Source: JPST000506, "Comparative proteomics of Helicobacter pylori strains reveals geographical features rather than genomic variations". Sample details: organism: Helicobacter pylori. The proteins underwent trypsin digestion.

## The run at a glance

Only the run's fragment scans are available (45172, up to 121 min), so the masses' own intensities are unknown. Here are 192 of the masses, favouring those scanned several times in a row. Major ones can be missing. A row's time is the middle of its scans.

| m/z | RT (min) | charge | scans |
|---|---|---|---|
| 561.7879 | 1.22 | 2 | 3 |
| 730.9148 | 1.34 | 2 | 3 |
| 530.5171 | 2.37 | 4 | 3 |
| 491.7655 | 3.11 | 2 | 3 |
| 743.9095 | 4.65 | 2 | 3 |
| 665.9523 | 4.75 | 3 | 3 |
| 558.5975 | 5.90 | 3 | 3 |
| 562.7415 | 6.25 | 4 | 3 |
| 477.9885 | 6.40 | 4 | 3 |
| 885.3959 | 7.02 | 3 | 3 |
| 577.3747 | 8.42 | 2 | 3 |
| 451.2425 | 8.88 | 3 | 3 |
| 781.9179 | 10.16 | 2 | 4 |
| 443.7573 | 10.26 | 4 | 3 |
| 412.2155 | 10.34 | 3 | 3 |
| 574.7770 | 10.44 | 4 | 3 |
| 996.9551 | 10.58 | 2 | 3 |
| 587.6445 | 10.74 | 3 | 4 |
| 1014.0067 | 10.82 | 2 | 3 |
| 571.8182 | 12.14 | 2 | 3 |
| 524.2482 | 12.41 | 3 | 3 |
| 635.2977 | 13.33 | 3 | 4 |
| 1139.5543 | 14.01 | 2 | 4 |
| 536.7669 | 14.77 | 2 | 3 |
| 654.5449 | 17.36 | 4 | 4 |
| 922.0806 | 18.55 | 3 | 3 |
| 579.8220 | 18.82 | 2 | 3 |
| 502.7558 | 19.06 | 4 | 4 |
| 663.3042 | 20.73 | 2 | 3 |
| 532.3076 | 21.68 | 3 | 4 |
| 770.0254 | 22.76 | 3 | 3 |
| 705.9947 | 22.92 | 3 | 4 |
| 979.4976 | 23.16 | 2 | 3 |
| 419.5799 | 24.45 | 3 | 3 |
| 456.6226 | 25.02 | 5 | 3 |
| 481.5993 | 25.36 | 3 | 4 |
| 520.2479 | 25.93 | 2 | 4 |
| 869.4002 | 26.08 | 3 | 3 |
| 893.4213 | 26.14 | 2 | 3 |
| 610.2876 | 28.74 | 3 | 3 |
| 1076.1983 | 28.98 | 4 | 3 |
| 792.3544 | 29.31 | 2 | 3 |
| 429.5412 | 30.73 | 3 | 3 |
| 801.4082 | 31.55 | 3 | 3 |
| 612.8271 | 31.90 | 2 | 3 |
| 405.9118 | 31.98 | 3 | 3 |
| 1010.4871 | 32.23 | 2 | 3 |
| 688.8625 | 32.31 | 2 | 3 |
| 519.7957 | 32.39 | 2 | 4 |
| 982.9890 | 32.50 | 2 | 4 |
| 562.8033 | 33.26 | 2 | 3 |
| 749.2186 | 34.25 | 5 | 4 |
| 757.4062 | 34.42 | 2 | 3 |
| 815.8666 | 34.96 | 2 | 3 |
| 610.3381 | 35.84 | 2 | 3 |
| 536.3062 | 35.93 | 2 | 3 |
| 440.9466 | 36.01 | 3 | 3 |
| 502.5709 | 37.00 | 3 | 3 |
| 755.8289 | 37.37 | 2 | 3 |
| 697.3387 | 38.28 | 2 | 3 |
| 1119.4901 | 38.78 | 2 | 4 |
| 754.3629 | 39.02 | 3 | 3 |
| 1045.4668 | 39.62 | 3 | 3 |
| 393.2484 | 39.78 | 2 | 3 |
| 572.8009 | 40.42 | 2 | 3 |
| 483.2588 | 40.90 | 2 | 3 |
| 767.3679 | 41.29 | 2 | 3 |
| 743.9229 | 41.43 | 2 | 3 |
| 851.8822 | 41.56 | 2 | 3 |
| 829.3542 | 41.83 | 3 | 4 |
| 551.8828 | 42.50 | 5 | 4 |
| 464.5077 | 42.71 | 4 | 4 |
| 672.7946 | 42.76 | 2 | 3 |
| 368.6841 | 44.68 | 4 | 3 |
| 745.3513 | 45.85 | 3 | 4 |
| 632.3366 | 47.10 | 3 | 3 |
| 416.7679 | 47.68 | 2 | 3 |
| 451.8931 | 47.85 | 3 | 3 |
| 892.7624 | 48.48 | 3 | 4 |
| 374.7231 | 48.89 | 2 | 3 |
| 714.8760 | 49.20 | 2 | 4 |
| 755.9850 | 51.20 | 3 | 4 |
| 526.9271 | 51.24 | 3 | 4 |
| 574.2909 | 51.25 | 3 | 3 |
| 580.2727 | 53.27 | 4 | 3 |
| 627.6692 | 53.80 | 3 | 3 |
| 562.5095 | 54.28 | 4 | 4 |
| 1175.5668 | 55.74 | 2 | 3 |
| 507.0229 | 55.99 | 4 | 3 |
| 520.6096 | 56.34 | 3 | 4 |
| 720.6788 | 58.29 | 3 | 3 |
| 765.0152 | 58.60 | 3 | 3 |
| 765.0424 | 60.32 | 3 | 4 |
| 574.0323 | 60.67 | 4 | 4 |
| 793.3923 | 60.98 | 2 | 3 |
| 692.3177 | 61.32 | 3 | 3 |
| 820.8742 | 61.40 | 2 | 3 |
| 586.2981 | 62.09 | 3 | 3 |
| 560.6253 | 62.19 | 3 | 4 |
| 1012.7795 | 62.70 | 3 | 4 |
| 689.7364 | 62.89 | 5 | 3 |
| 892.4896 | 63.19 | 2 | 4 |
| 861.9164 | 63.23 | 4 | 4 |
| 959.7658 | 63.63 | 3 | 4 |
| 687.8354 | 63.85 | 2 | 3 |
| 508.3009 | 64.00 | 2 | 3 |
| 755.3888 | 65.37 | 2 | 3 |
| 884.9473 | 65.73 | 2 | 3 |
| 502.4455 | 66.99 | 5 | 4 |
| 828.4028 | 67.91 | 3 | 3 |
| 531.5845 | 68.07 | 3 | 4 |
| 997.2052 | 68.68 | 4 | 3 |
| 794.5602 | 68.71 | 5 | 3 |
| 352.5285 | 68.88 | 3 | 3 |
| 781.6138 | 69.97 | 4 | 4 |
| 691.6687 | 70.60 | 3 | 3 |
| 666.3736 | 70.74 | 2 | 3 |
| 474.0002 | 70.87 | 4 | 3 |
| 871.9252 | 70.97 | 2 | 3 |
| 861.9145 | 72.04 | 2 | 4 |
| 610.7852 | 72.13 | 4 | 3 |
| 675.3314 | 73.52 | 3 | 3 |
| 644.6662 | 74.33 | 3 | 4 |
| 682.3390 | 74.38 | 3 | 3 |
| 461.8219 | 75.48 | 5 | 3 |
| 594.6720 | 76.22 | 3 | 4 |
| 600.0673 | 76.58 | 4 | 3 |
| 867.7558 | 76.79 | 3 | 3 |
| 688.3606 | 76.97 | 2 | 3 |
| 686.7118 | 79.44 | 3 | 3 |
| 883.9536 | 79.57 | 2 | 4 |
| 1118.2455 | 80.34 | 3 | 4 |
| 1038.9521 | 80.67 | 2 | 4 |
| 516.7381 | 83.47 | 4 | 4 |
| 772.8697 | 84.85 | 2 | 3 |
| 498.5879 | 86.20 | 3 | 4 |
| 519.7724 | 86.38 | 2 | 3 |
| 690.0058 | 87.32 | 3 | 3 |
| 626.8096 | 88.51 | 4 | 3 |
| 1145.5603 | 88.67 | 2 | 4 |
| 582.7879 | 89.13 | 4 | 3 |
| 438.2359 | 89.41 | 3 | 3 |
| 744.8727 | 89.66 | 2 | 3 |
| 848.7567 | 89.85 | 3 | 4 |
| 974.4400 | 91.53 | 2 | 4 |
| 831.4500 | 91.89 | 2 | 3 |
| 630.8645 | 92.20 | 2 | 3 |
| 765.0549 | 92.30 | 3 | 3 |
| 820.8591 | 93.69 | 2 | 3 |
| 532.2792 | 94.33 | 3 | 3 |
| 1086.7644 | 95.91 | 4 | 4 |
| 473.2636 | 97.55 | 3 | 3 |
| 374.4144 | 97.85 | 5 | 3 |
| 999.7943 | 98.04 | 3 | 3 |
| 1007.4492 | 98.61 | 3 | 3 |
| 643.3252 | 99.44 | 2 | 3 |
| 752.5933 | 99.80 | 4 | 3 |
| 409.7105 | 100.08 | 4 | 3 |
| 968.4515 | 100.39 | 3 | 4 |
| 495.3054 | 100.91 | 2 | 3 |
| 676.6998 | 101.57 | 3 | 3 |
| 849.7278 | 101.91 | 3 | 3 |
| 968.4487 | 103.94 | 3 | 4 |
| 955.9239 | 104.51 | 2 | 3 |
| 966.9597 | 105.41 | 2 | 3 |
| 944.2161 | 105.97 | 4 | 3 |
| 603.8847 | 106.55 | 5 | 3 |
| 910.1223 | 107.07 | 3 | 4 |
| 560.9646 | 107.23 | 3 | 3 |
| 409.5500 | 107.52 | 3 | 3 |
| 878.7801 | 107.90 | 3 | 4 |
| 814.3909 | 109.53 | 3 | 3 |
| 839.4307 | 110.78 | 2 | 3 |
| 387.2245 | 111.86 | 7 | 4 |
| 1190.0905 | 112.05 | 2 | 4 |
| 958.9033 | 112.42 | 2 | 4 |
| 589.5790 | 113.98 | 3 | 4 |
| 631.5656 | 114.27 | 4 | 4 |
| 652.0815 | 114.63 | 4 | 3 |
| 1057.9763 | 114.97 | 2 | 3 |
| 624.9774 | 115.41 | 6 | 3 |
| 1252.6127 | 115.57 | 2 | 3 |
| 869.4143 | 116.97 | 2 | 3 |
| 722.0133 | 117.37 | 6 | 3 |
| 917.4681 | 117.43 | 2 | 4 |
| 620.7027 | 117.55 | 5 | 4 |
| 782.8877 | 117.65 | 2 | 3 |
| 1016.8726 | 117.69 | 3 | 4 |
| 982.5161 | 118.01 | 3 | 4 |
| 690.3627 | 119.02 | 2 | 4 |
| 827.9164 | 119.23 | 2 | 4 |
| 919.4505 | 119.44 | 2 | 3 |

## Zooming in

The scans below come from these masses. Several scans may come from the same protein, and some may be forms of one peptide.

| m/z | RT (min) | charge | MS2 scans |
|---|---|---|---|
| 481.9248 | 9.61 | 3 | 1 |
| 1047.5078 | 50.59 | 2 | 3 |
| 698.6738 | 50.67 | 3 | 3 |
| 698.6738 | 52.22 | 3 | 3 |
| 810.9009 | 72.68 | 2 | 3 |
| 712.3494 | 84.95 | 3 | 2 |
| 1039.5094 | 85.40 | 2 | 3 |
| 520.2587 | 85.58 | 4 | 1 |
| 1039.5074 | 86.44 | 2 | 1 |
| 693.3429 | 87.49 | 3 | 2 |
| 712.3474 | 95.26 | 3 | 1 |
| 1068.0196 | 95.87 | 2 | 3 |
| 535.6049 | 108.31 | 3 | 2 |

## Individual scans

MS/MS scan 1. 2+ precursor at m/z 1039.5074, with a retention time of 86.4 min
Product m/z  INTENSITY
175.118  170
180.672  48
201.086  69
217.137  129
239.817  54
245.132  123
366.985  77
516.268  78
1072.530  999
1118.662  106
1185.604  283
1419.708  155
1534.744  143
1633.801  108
Proposed sequence: LMAEVDAYIPTPERDTEK
Confidence in the match: 0.90
Other contenders: -
Explained peaks: 201.086 [AE internal], 217.137 [a2], 245.132 [b2], 1072.530 [y9], 1185.604 [y10], 1419.708 [y12], 1534.744 [y13], 1633.801 [y14]

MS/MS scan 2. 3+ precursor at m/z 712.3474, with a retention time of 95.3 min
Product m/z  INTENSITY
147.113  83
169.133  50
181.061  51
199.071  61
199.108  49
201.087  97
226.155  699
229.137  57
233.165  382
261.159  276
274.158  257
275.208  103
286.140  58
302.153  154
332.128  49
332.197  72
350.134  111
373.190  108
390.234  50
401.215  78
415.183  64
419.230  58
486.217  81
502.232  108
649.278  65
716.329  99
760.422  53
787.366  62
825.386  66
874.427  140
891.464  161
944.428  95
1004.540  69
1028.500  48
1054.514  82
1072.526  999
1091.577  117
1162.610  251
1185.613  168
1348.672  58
Relative to scan 1, this peptide measures about 57.02 Da heavier. The peaks in common include that scan's y9 and y10. Moved by the same mass: scan 1's b2 to 302.153.
Proposed sequence: (+57.02)-LMAEVDAYIPTPERDTEK
Confidence in the match: 0.70
Other contenders: -
Explained peaks: 147.113 [y1], 199.108 [PT internal], 201.087 [AE internal], 274.158 [a2], 286.140 [VDA internal], 302.153 [b2], 332.128 [MAE internal], 350.134 [DAY internal], 373.190 [b3], 415.183 [AEVD internal], 502.232 [b4], 716.329 [b6], 787.366 [b7], 874.427 [y7], 1054.514 [y9-H2O], 1072.526 [y9], 1185.613 [y10], 1348.672 [y11]

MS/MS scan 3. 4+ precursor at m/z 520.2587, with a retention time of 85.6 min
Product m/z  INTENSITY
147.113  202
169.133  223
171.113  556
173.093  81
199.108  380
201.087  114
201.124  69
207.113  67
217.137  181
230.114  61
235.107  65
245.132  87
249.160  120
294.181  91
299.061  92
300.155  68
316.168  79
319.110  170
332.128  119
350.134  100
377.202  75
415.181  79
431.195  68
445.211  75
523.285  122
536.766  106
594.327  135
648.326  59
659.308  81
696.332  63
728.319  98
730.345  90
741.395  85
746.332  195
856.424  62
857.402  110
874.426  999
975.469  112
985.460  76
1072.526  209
Proposed sequence: LMAEVDAYIPTPERDTEK
Confidence in the match: 0.99
Other contenders: -
Explained peaks: 147.113 [y1], 171.113 [PT-CO internal], 173.093 [AE-CO internal], 199.108 [PT internal], 201.087 [AE internal], 207.113 [AY-CO internal], 217.137 [a2], 235.107 [AY internal], 245.132 [b2], 300.155 [AEV internal], 316.168 [b3], 332.128 [MAE internal], 350.134 [DAY internal], 377.202 [y3], 415.181 [AEVD internal], 431.195 [MAEV internal], 445.211 [b4], 536.766 [y9++], 648.326 [y5], 659.308 [b6], 696.332 [PTPERD internal], 728.319 [PERDTE internal], 730.345 [b7], 857.402 [y7-NH3], 874.426 [y7], 975.469 [y8], 1072.526 [y9]

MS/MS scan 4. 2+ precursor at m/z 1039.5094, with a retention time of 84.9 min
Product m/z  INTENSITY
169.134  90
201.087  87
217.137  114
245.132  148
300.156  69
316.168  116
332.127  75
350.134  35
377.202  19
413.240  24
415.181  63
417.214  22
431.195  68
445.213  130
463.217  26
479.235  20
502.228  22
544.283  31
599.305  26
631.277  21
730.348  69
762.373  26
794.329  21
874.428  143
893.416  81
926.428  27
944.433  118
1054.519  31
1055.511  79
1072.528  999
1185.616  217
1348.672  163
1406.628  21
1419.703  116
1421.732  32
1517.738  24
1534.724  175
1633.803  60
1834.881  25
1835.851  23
The same neutral mass as scan 3, in a different charge state. Shared peaks include that scan's b2, b3, b4, b7, y3, y7 and y9.
Proposed sequence: LMAEVDAYIPTPERDTEK
Confidence in the match: 0.99
Other contenders: -
Explained peaks: 201.087 [AE internal], 217.137 [a2], 245.132 [b2], 300.156 [AEV internal], 316.168 [b3], 332.127 [MAE internal], 350.134 [DAY internal], 377.202 [y3], 415.181 [AEVD internal], 417.214 [a4], 431.195 [MAEV internal], 445.213 [b4], 463.217 [DAYI internal], 502.228 [ERDT internal], 544.283 [b5], 730.348 [b7], 874.428 [y7], 893.416 [b8], 1054.519 [y9-H2O], 1055.511 [y9-NH3], 1072.528 [y9], 1185.616 [y10], 1348.672 [y11], 1419.703 [y12], 1517.738 [y13-NH3], 1534.724 [y13], 1633.803 [y14]

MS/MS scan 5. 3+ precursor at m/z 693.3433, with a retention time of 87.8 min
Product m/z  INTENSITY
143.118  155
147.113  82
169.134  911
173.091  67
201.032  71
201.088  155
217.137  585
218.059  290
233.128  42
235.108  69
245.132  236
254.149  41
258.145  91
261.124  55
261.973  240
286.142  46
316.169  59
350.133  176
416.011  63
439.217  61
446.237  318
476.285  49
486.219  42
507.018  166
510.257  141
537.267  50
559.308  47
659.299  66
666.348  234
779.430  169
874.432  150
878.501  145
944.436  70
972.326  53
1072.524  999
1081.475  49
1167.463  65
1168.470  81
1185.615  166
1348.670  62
The same neutral mass as scan 3, in a different charge state, but 2 min later. The peaks in common include scan 3's b2, b3, b6, y1, y7 and y9.
Proposed sequence: LMAEVDAYIPTPERDTEK
Confidence in the match: 0.90
Other contenders: -
Explained peaks: 147.113 [y1], 217.137 [a2], 245.132 [b2], 258.145 [y2-H2O], 316.169 [b3], 350.133 [DAY internal], 659.299 [b6], 874.432 [y7], 1072.524 [y9], 1185.615 [y10], 1348.670 [y11]

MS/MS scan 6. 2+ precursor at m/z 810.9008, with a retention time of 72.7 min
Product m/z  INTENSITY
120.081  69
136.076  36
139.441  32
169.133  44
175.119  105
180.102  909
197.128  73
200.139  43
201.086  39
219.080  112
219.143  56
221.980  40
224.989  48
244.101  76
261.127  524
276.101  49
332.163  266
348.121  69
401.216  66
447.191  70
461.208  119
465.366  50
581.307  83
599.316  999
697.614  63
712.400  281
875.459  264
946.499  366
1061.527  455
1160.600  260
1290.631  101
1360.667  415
Proposed sequence: LM(+15.99)AEVDAYIPTPER
Confidence in the match: 0.99
Other contenders: -
Explained peaks: 136.076 [imm Y], 175.119 [y1], 197.128 [b2-CH4SO], 201.086 [AE internal], 219.080 [M(+15.99)A internal], 261.127 [b2], 332.163 [b3], 348.121 [M(+15.99)AE internal], 401.216 [y3], 447.191 [M(+15.99)AEV internal], 461.208 [b4], 581.307 [y5-H2O], 599.316 [y5], 712.400 [y6], 875.459 [y7], 946.499 [y8], 1061.527 [y9], 1160.600 [y10], 1360.667 [y12]

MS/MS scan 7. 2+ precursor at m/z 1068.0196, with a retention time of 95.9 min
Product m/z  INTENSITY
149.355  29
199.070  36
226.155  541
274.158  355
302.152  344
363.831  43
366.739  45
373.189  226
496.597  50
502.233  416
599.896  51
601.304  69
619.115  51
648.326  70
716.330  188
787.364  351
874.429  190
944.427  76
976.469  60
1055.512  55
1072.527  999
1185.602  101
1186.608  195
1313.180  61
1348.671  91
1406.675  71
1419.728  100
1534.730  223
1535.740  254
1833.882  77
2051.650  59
Compared with scan 5, this peptide measures about 57.02 Da heavier. Shared peaks include that scan's y7, y9, y10 and y11. Moved by the same mass: scan 5's b2 to 302.152, b3 to 373.189, b6 to 716.330.
Proposed sequence: (+57.02)-LMAEVDAYIPTPERDTEK
Confidence in the match: 0.75
Other contenders: -
Explained peaks: 274.158 [a2], 302.152 [b2], 373.189 [b3], 502.233 [b4], 601.304 [b5], 648.326 [y5], 716.330 [b6], 787.364 [b7], 874.429 [y7], 1055.512 [y9-NH3], 1072.527 [y9], 1185.602 [y10], 1348.671 [y11], 1419.728 [y12], 1534.730 [y13], 1535.740 [y13 isotope], 1833.882 [y16]

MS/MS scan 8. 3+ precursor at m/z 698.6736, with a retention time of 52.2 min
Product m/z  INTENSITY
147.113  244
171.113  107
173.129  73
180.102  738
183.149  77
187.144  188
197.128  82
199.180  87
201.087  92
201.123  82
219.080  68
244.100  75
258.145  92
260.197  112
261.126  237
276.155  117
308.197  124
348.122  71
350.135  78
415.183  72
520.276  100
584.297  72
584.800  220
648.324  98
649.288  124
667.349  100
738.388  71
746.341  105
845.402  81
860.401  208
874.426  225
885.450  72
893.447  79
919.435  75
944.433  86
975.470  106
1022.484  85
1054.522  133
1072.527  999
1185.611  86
Relative to scan 5, this peptide measures about 15.99 Da heavier. Recurring here: that scan's y1, y7, y9 and y10. Moved by the same mass: scan 5's b2 to 261.126.
Proposed sequence: LM(+15.99)AEVDAYIPTPERDTEK
Confidence in the match: 0.98
Other contenders: -
Explained peaks: 147.113 [y1], 180.102 [y3-H2O++], 197.128 [b2-CH4SO], 201.087 [AE internal], 219.080 [M(+15.99)A internal], 258.145 [y2-H2O], 261.126 [b2], 276.155 [y2], 348.122 [M(+15.99)AE internal], 350.135 [DAY internal], 415.183 [AEVD internal], 584.800 [y10-NH3++], 746.341 [b7], 845.402 [b8-CH4SO], 874.426 [y7], 975.470 [y8], 1022.484 [b9], 1054.522 [y9-H2O], 1072.527 [y9], 1185.611 [y10]

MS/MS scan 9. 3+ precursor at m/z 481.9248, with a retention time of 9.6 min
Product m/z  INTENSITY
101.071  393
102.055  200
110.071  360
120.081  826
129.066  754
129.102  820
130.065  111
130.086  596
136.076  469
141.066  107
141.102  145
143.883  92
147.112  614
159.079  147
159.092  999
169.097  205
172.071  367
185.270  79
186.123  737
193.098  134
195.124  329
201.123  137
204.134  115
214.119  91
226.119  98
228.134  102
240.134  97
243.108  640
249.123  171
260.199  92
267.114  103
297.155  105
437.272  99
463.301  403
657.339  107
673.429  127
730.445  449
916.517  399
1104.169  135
Proposed sequence: AGNVGEWGEK(+57.02)VLK
Confidence in the match: 0.40
Other contenders: AGNVGEWGE(+57.02)KVLK (0.35)
Localization is not certain.
Explained peaks (best match): 101.071 [a2], 102.055 [imm E], 129.066 [b2], 129.102 [y1-H2O], 130.086 [y1-NH3], 147.112 [y1], 159.092 [imm W], 172.071 [GN internal], 186.123 [NV-CO internal], 214.119 [NV internal], 243.108 [b3], 260.199 [y2], 673.429 [y5], 730.445 [y6], 916.517 [y7]

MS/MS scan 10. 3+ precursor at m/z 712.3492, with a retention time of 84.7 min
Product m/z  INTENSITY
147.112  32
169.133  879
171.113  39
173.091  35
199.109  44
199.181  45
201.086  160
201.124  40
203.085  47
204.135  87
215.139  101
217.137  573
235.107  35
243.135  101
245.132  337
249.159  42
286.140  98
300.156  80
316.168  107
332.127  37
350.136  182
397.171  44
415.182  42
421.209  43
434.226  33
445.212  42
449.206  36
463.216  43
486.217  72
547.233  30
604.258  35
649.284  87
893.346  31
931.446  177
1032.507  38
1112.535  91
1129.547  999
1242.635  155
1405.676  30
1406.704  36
Relative to scan 5, the neutral mass is about 57.02 Da heavier. Shared peaks include scan 5's b2, b3 and y1. Shifted by that mass: scan 5's y7 to 931.446, y9 to 1129.547, y10 to 1242.635, y11 to 1405.676.
Proposed sequence: LMAEVDAYIPTPERDTE(+57.02)K
Confidence in the match: 0.50
Other contenders: LMAEVDAYIPTPERDTEK(+57.02) (0.10); LMAEVDAYIPTPE(+57.02)RDTEK (0.05)
Localization is not certain.
Explained peaks (best match): 147.112 [y1], 171.113 [PT-CO internal], 173.091 [AE-CO internal], 199.109 [PT internal], 201.086 [AE internal], 203.085 [MA internal], 217.137 [a2], 235.107 [AY internal], 245.132 [b2], 286.140 [VDA internal], 300.156 [AEV internal], 316.168 [b3], 332.127 [MAE internal], 350.136 [DAY internal], 415.182 [AEVD internal], 434.226 [y3], 445.212 [b4], 449.206 [VDAY internal], 463.216 [DAYI internal], 931.446 [y7], 1032.507 [y8], 1112.535 [y9-NH3], 1129.547 [y9], 1242.635 [y10], 1405.676 [y11]

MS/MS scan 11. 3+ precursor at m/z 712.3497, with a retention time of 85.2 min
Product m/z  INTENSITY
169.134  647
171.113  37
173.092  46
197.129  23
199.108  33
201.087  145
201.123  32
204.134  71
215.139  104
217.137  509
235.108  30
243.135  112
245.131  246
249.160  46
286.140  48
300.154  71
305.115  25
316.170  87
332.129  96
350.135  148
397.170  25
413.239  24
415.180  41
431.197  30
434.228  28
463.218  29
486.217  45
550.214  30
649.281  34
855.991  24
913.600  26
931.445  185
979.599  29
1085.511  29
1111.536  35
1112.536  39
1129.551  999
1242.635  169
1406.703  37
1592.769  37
Proposed sequence: LMAEVDAYIPTPERDTEK(+57.02)
Confidence in the match: 0.30
Other contenders: LMAEVDAYIPTPERDTE(+57.02)K (0.05)
Localization is not certain.
Explained peaks (best match): 171.113 [PT-CO internal], 173.092 [AE-CO internal], 199.108 [PT internal], 201.087 [AE internal], 204.134 [y1], 217.137 [a2], 235.108 [AY internal], 245.131 [b2], 286.140 [VDA internal], 300.154 [AEV internal], 316.170 [b3], 332.129 [MAE internal], 350.135 [DAY internal], 415.180 [AEVD internal], 431.197 [MAEV internal], 434.228 [y3], 463.218 [DAYI internal], 931.445 [y7], 1111.536 [y9-H2O], 1112.536 [y9-H2O isotope], 1129.551 [y9], 1242.635 [y10]

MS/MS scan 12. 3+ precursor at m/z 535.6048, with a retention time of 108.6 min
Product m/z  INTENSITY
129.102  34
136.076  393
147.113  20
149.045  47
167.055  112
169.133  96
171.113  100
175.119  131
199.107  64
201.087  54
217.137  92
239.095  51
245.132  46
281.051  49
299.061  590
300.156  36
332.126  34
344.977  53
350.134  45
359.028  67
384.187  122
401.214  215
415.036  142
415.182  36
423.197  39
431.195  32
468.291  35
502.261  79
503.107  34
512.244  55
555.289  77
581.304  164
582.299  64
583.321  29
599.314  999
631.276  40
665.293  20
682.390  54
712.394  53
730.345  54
Compared with scan 6, the neutral mass is about 15.99 Da lighter. Shared peaks include that scan's y1, y3, y5 and y6. Shifted by that mass: that scan's b2 to 245.132.
Proposed sequence: LMAEVDAYIPTPER
Confidence in the match: 0.99
Other contenders: -
Explained peaks: 136.076 [imm Y], 171.113 [PT-CO internal], 175.119 [y1], 199.107 [PT internal], 201.087 [AE internal], 217.137 [a2], 245.132 [b2], 300.156 [AEV internal], 332.126 [MAE internal], 350.134 [DAY internal], 384.187 [y3-NH3], 401.214 [y3], 415.182 [AEVD internal], 431.195 [MAEV internal], 502.261 [y4], 581.304 [y5-H2O], 599.314 [y5], 712.394 [y6], 730.345 [b7]

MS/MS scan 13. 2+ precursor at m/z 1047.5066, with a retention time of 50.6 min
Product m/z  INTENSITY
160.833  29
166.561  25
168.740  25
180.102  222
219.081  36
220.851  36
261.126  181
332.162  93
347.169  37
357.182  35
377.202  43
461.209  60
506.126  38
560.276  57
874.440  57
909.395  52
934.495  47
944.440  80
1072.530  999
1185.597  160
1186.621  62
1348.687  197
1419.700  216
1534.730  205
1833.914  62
The same neutral mass as scan 8, in a different charge state, but 2 min earlier. Shared peaks include scan 8's b2, y7, y9 and y10.
Proposed sequence: LM(+15.99)AEVDAYIPTPERDTEK
Confidence in the match: 0.99
Other contenders: -
Explained peaks: 219.081 [M(+15.99)A internal], 261.126 [b2], 332.162 [b3], 377.202 [y3], 461.209 [b4], 560.276 [b5], 874.440 [y7], 909.395 [b8], 1072.530 [y9], 1185.597 [y10], 1348.687 [y11], 1419.700 [y12], 1534.730 [y13], 1833.914 [y16]

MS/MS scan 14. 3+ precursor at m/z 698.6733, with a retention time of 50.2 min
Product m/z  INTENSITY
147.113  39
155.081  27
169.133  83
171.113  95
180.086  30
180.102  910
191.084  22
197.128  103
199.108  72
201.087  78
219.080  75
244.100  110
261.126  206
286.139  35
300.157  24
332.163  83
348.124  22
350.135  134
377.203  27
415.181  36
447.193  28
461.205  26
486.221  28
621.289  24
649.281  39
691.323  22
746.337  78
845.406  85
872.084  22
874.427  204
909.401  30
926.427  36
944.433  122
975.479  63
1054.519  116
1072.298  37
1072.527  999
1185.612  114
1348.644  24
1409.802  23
The same neutral mass as scan 13, at another charge and at about the same time. Recurring here: that scan's b2, b3, b4, b8, y3, y7, y9 and y10.
Proposed sequence: LM(+15.99)AEVDAYIPTPERDTEK
Confidence in the match: 0.99
Other contenders: -
Explained peaks: 147.113 [y1], 171.113 [PT-CO internal], 180.102 [y3-H2O++], 191.084 [M(+15.99)A-CO internal], 197.128 [b2-CH4SO], 199.108 [PT internal], 201.087 [AE internal], 219.080 [M(+15.99)A internal], 261.126 [b2], 286.139 [VDA internal], 300.157 [AEV internal], 332.163 [b3], 348.124 [M(+15.99)AE internal], 350.135 [DAY internal], 377.203 [y3], 415.181 [AEVD internal], 447.193 [M(+15.99)AEV internal], 461.205 [b4], 746.337 [b7], 845.406 [b8-CH4SO], 874.427 [y7], 909.401 [b8], 975.479 [y8], 1054.519 [y9-H2O], 1072.527 [y9], 1185.612 [y10]

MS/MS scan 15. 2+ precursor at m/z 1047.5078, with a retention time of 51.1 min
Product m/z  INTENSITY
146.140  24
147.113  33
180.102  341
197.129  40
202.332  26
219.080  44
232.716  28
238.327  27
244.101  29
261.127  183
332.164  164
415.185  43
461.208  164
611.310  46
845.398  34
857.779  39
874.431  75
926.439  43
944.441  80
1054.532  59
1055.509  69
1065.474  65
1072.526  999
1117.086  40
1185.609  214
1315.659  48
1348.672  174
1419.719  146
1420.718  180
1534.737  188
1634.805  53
The same neutral mass as scan 8, at another charge. The peaks in common include that scan's b2, y1, y7, y9 and y10.
Proposed sequence: LM(+15.99)AEVDAYIPTPERDTEK
Confidence in the match: 0.99
Other contenders: -
Explained peaks: 147.113 [y1], 197.129 [b2-CH4SO], 219.080 [M(+15.99)A internal], 261.127 [b2], 332.164 [b3], 415.185 [AEVD internal], 461.208 [b4], 845.398 [b8-CH4SO], 874.431 [y7], 1055.509 [y9-NH3], 1072.526 [y9], 1185.609 [y10], 1348.672 [y11], 1419.719 [y12], 1420.718 [y12 isotope], 1534.737 [y13]

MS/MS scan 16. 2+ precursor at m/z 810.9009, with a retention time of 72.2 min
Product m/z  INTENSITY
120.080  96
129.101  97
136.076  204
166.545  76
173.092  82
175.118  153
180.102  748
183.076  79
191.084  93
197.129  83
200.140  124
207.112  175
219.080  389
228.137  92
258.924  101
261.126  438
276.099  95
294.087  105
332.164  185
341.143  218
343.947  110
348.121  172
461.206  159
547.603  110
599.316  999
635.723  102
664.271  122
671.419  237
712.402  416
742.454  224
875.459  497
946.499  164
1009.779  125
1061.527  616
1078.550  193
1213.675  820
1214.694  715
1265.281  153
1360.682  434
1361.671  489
Same precursor as scan 6. The peaks in common include that scan's b4, y1, y5, y6, y7, y8, y9 and y12.
Proposed sequence: LM(+15.99)AEVDAYIPTPER
Confidence in the match: 0.99
Other contenders: -
Explained peaks: 136.076 [imm Y], 175.118 [y1], 191.084 [M(+15.99)A-CO internal], 197.129 [b2-CH4SO], 219.080 [M(+15.99)A internal], 261.126 [b2], 332.164 [b3], 348.121 [M(+15.99)AE internal], 461.206 [b4], 599.316 [y5], 712.402 [y6], 875.459 [y7], 946.499 [y8], 1061.527 [y9], 1360.682 [y12]

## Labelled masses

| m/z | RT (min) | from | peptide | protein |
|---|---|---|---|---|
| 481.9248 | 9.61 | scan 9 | AGNVGEWGEK(+57.02)VLK (only a guess) | tuf, if the peptide is right |
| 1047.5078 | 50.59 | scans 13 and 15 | LM(+15.99)AEVDAYIPTPERDTEK | tuf |
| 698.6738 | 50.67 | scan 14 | LM(+15.99)AEVDAYIPTPERDTEK | tuf |
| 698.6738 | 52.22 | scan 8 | LM(+15.99)AEVDAYIPTPERDTEK | tuf |
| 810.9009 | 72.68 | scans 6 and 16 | LM(+15.99)AEVDAYIPTPER | tuf |
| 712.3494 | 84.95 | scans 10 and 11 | LMAEVDAYIPTPERDTE(+57.02)K (uncertain) | tuf, if the peptide is right |
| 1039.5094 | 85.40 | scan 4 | LMAEVDAYIPTPERDTEK | tuf |
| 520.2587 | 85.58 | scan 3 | LMAEVDAYIPTPERDTEK | tuf |
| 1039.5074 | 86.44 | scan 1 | LMAEVDAYIPTPERDTEK | tuf |
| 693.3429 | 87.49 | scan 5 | LMAEVDAYIPTPERDTEK | tuf |
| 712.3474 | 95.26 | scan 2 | (+57.02)-LMAEVDAYIPTPERDTEK (uncertain) | tuf, if the peptide is right |
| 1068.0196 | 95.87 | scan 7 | (+57.02)-LMAEVDAYIPTPERDTEK (uncertain) | tuf, if the peptide is right |
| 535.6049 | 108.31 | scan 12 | LMAEVDAYIPTPER | tuf |

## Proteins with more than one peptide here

- Scans 1, 3, 4, 5, 6, 8, 12, 13, 14, 15 and 16: 2 peptides of Elongation factor Tu (tuf, P56003). These scans cover residues 197-214 of its 399 residues. Scans 2, 7, 9, 10 and 11 may belong here too.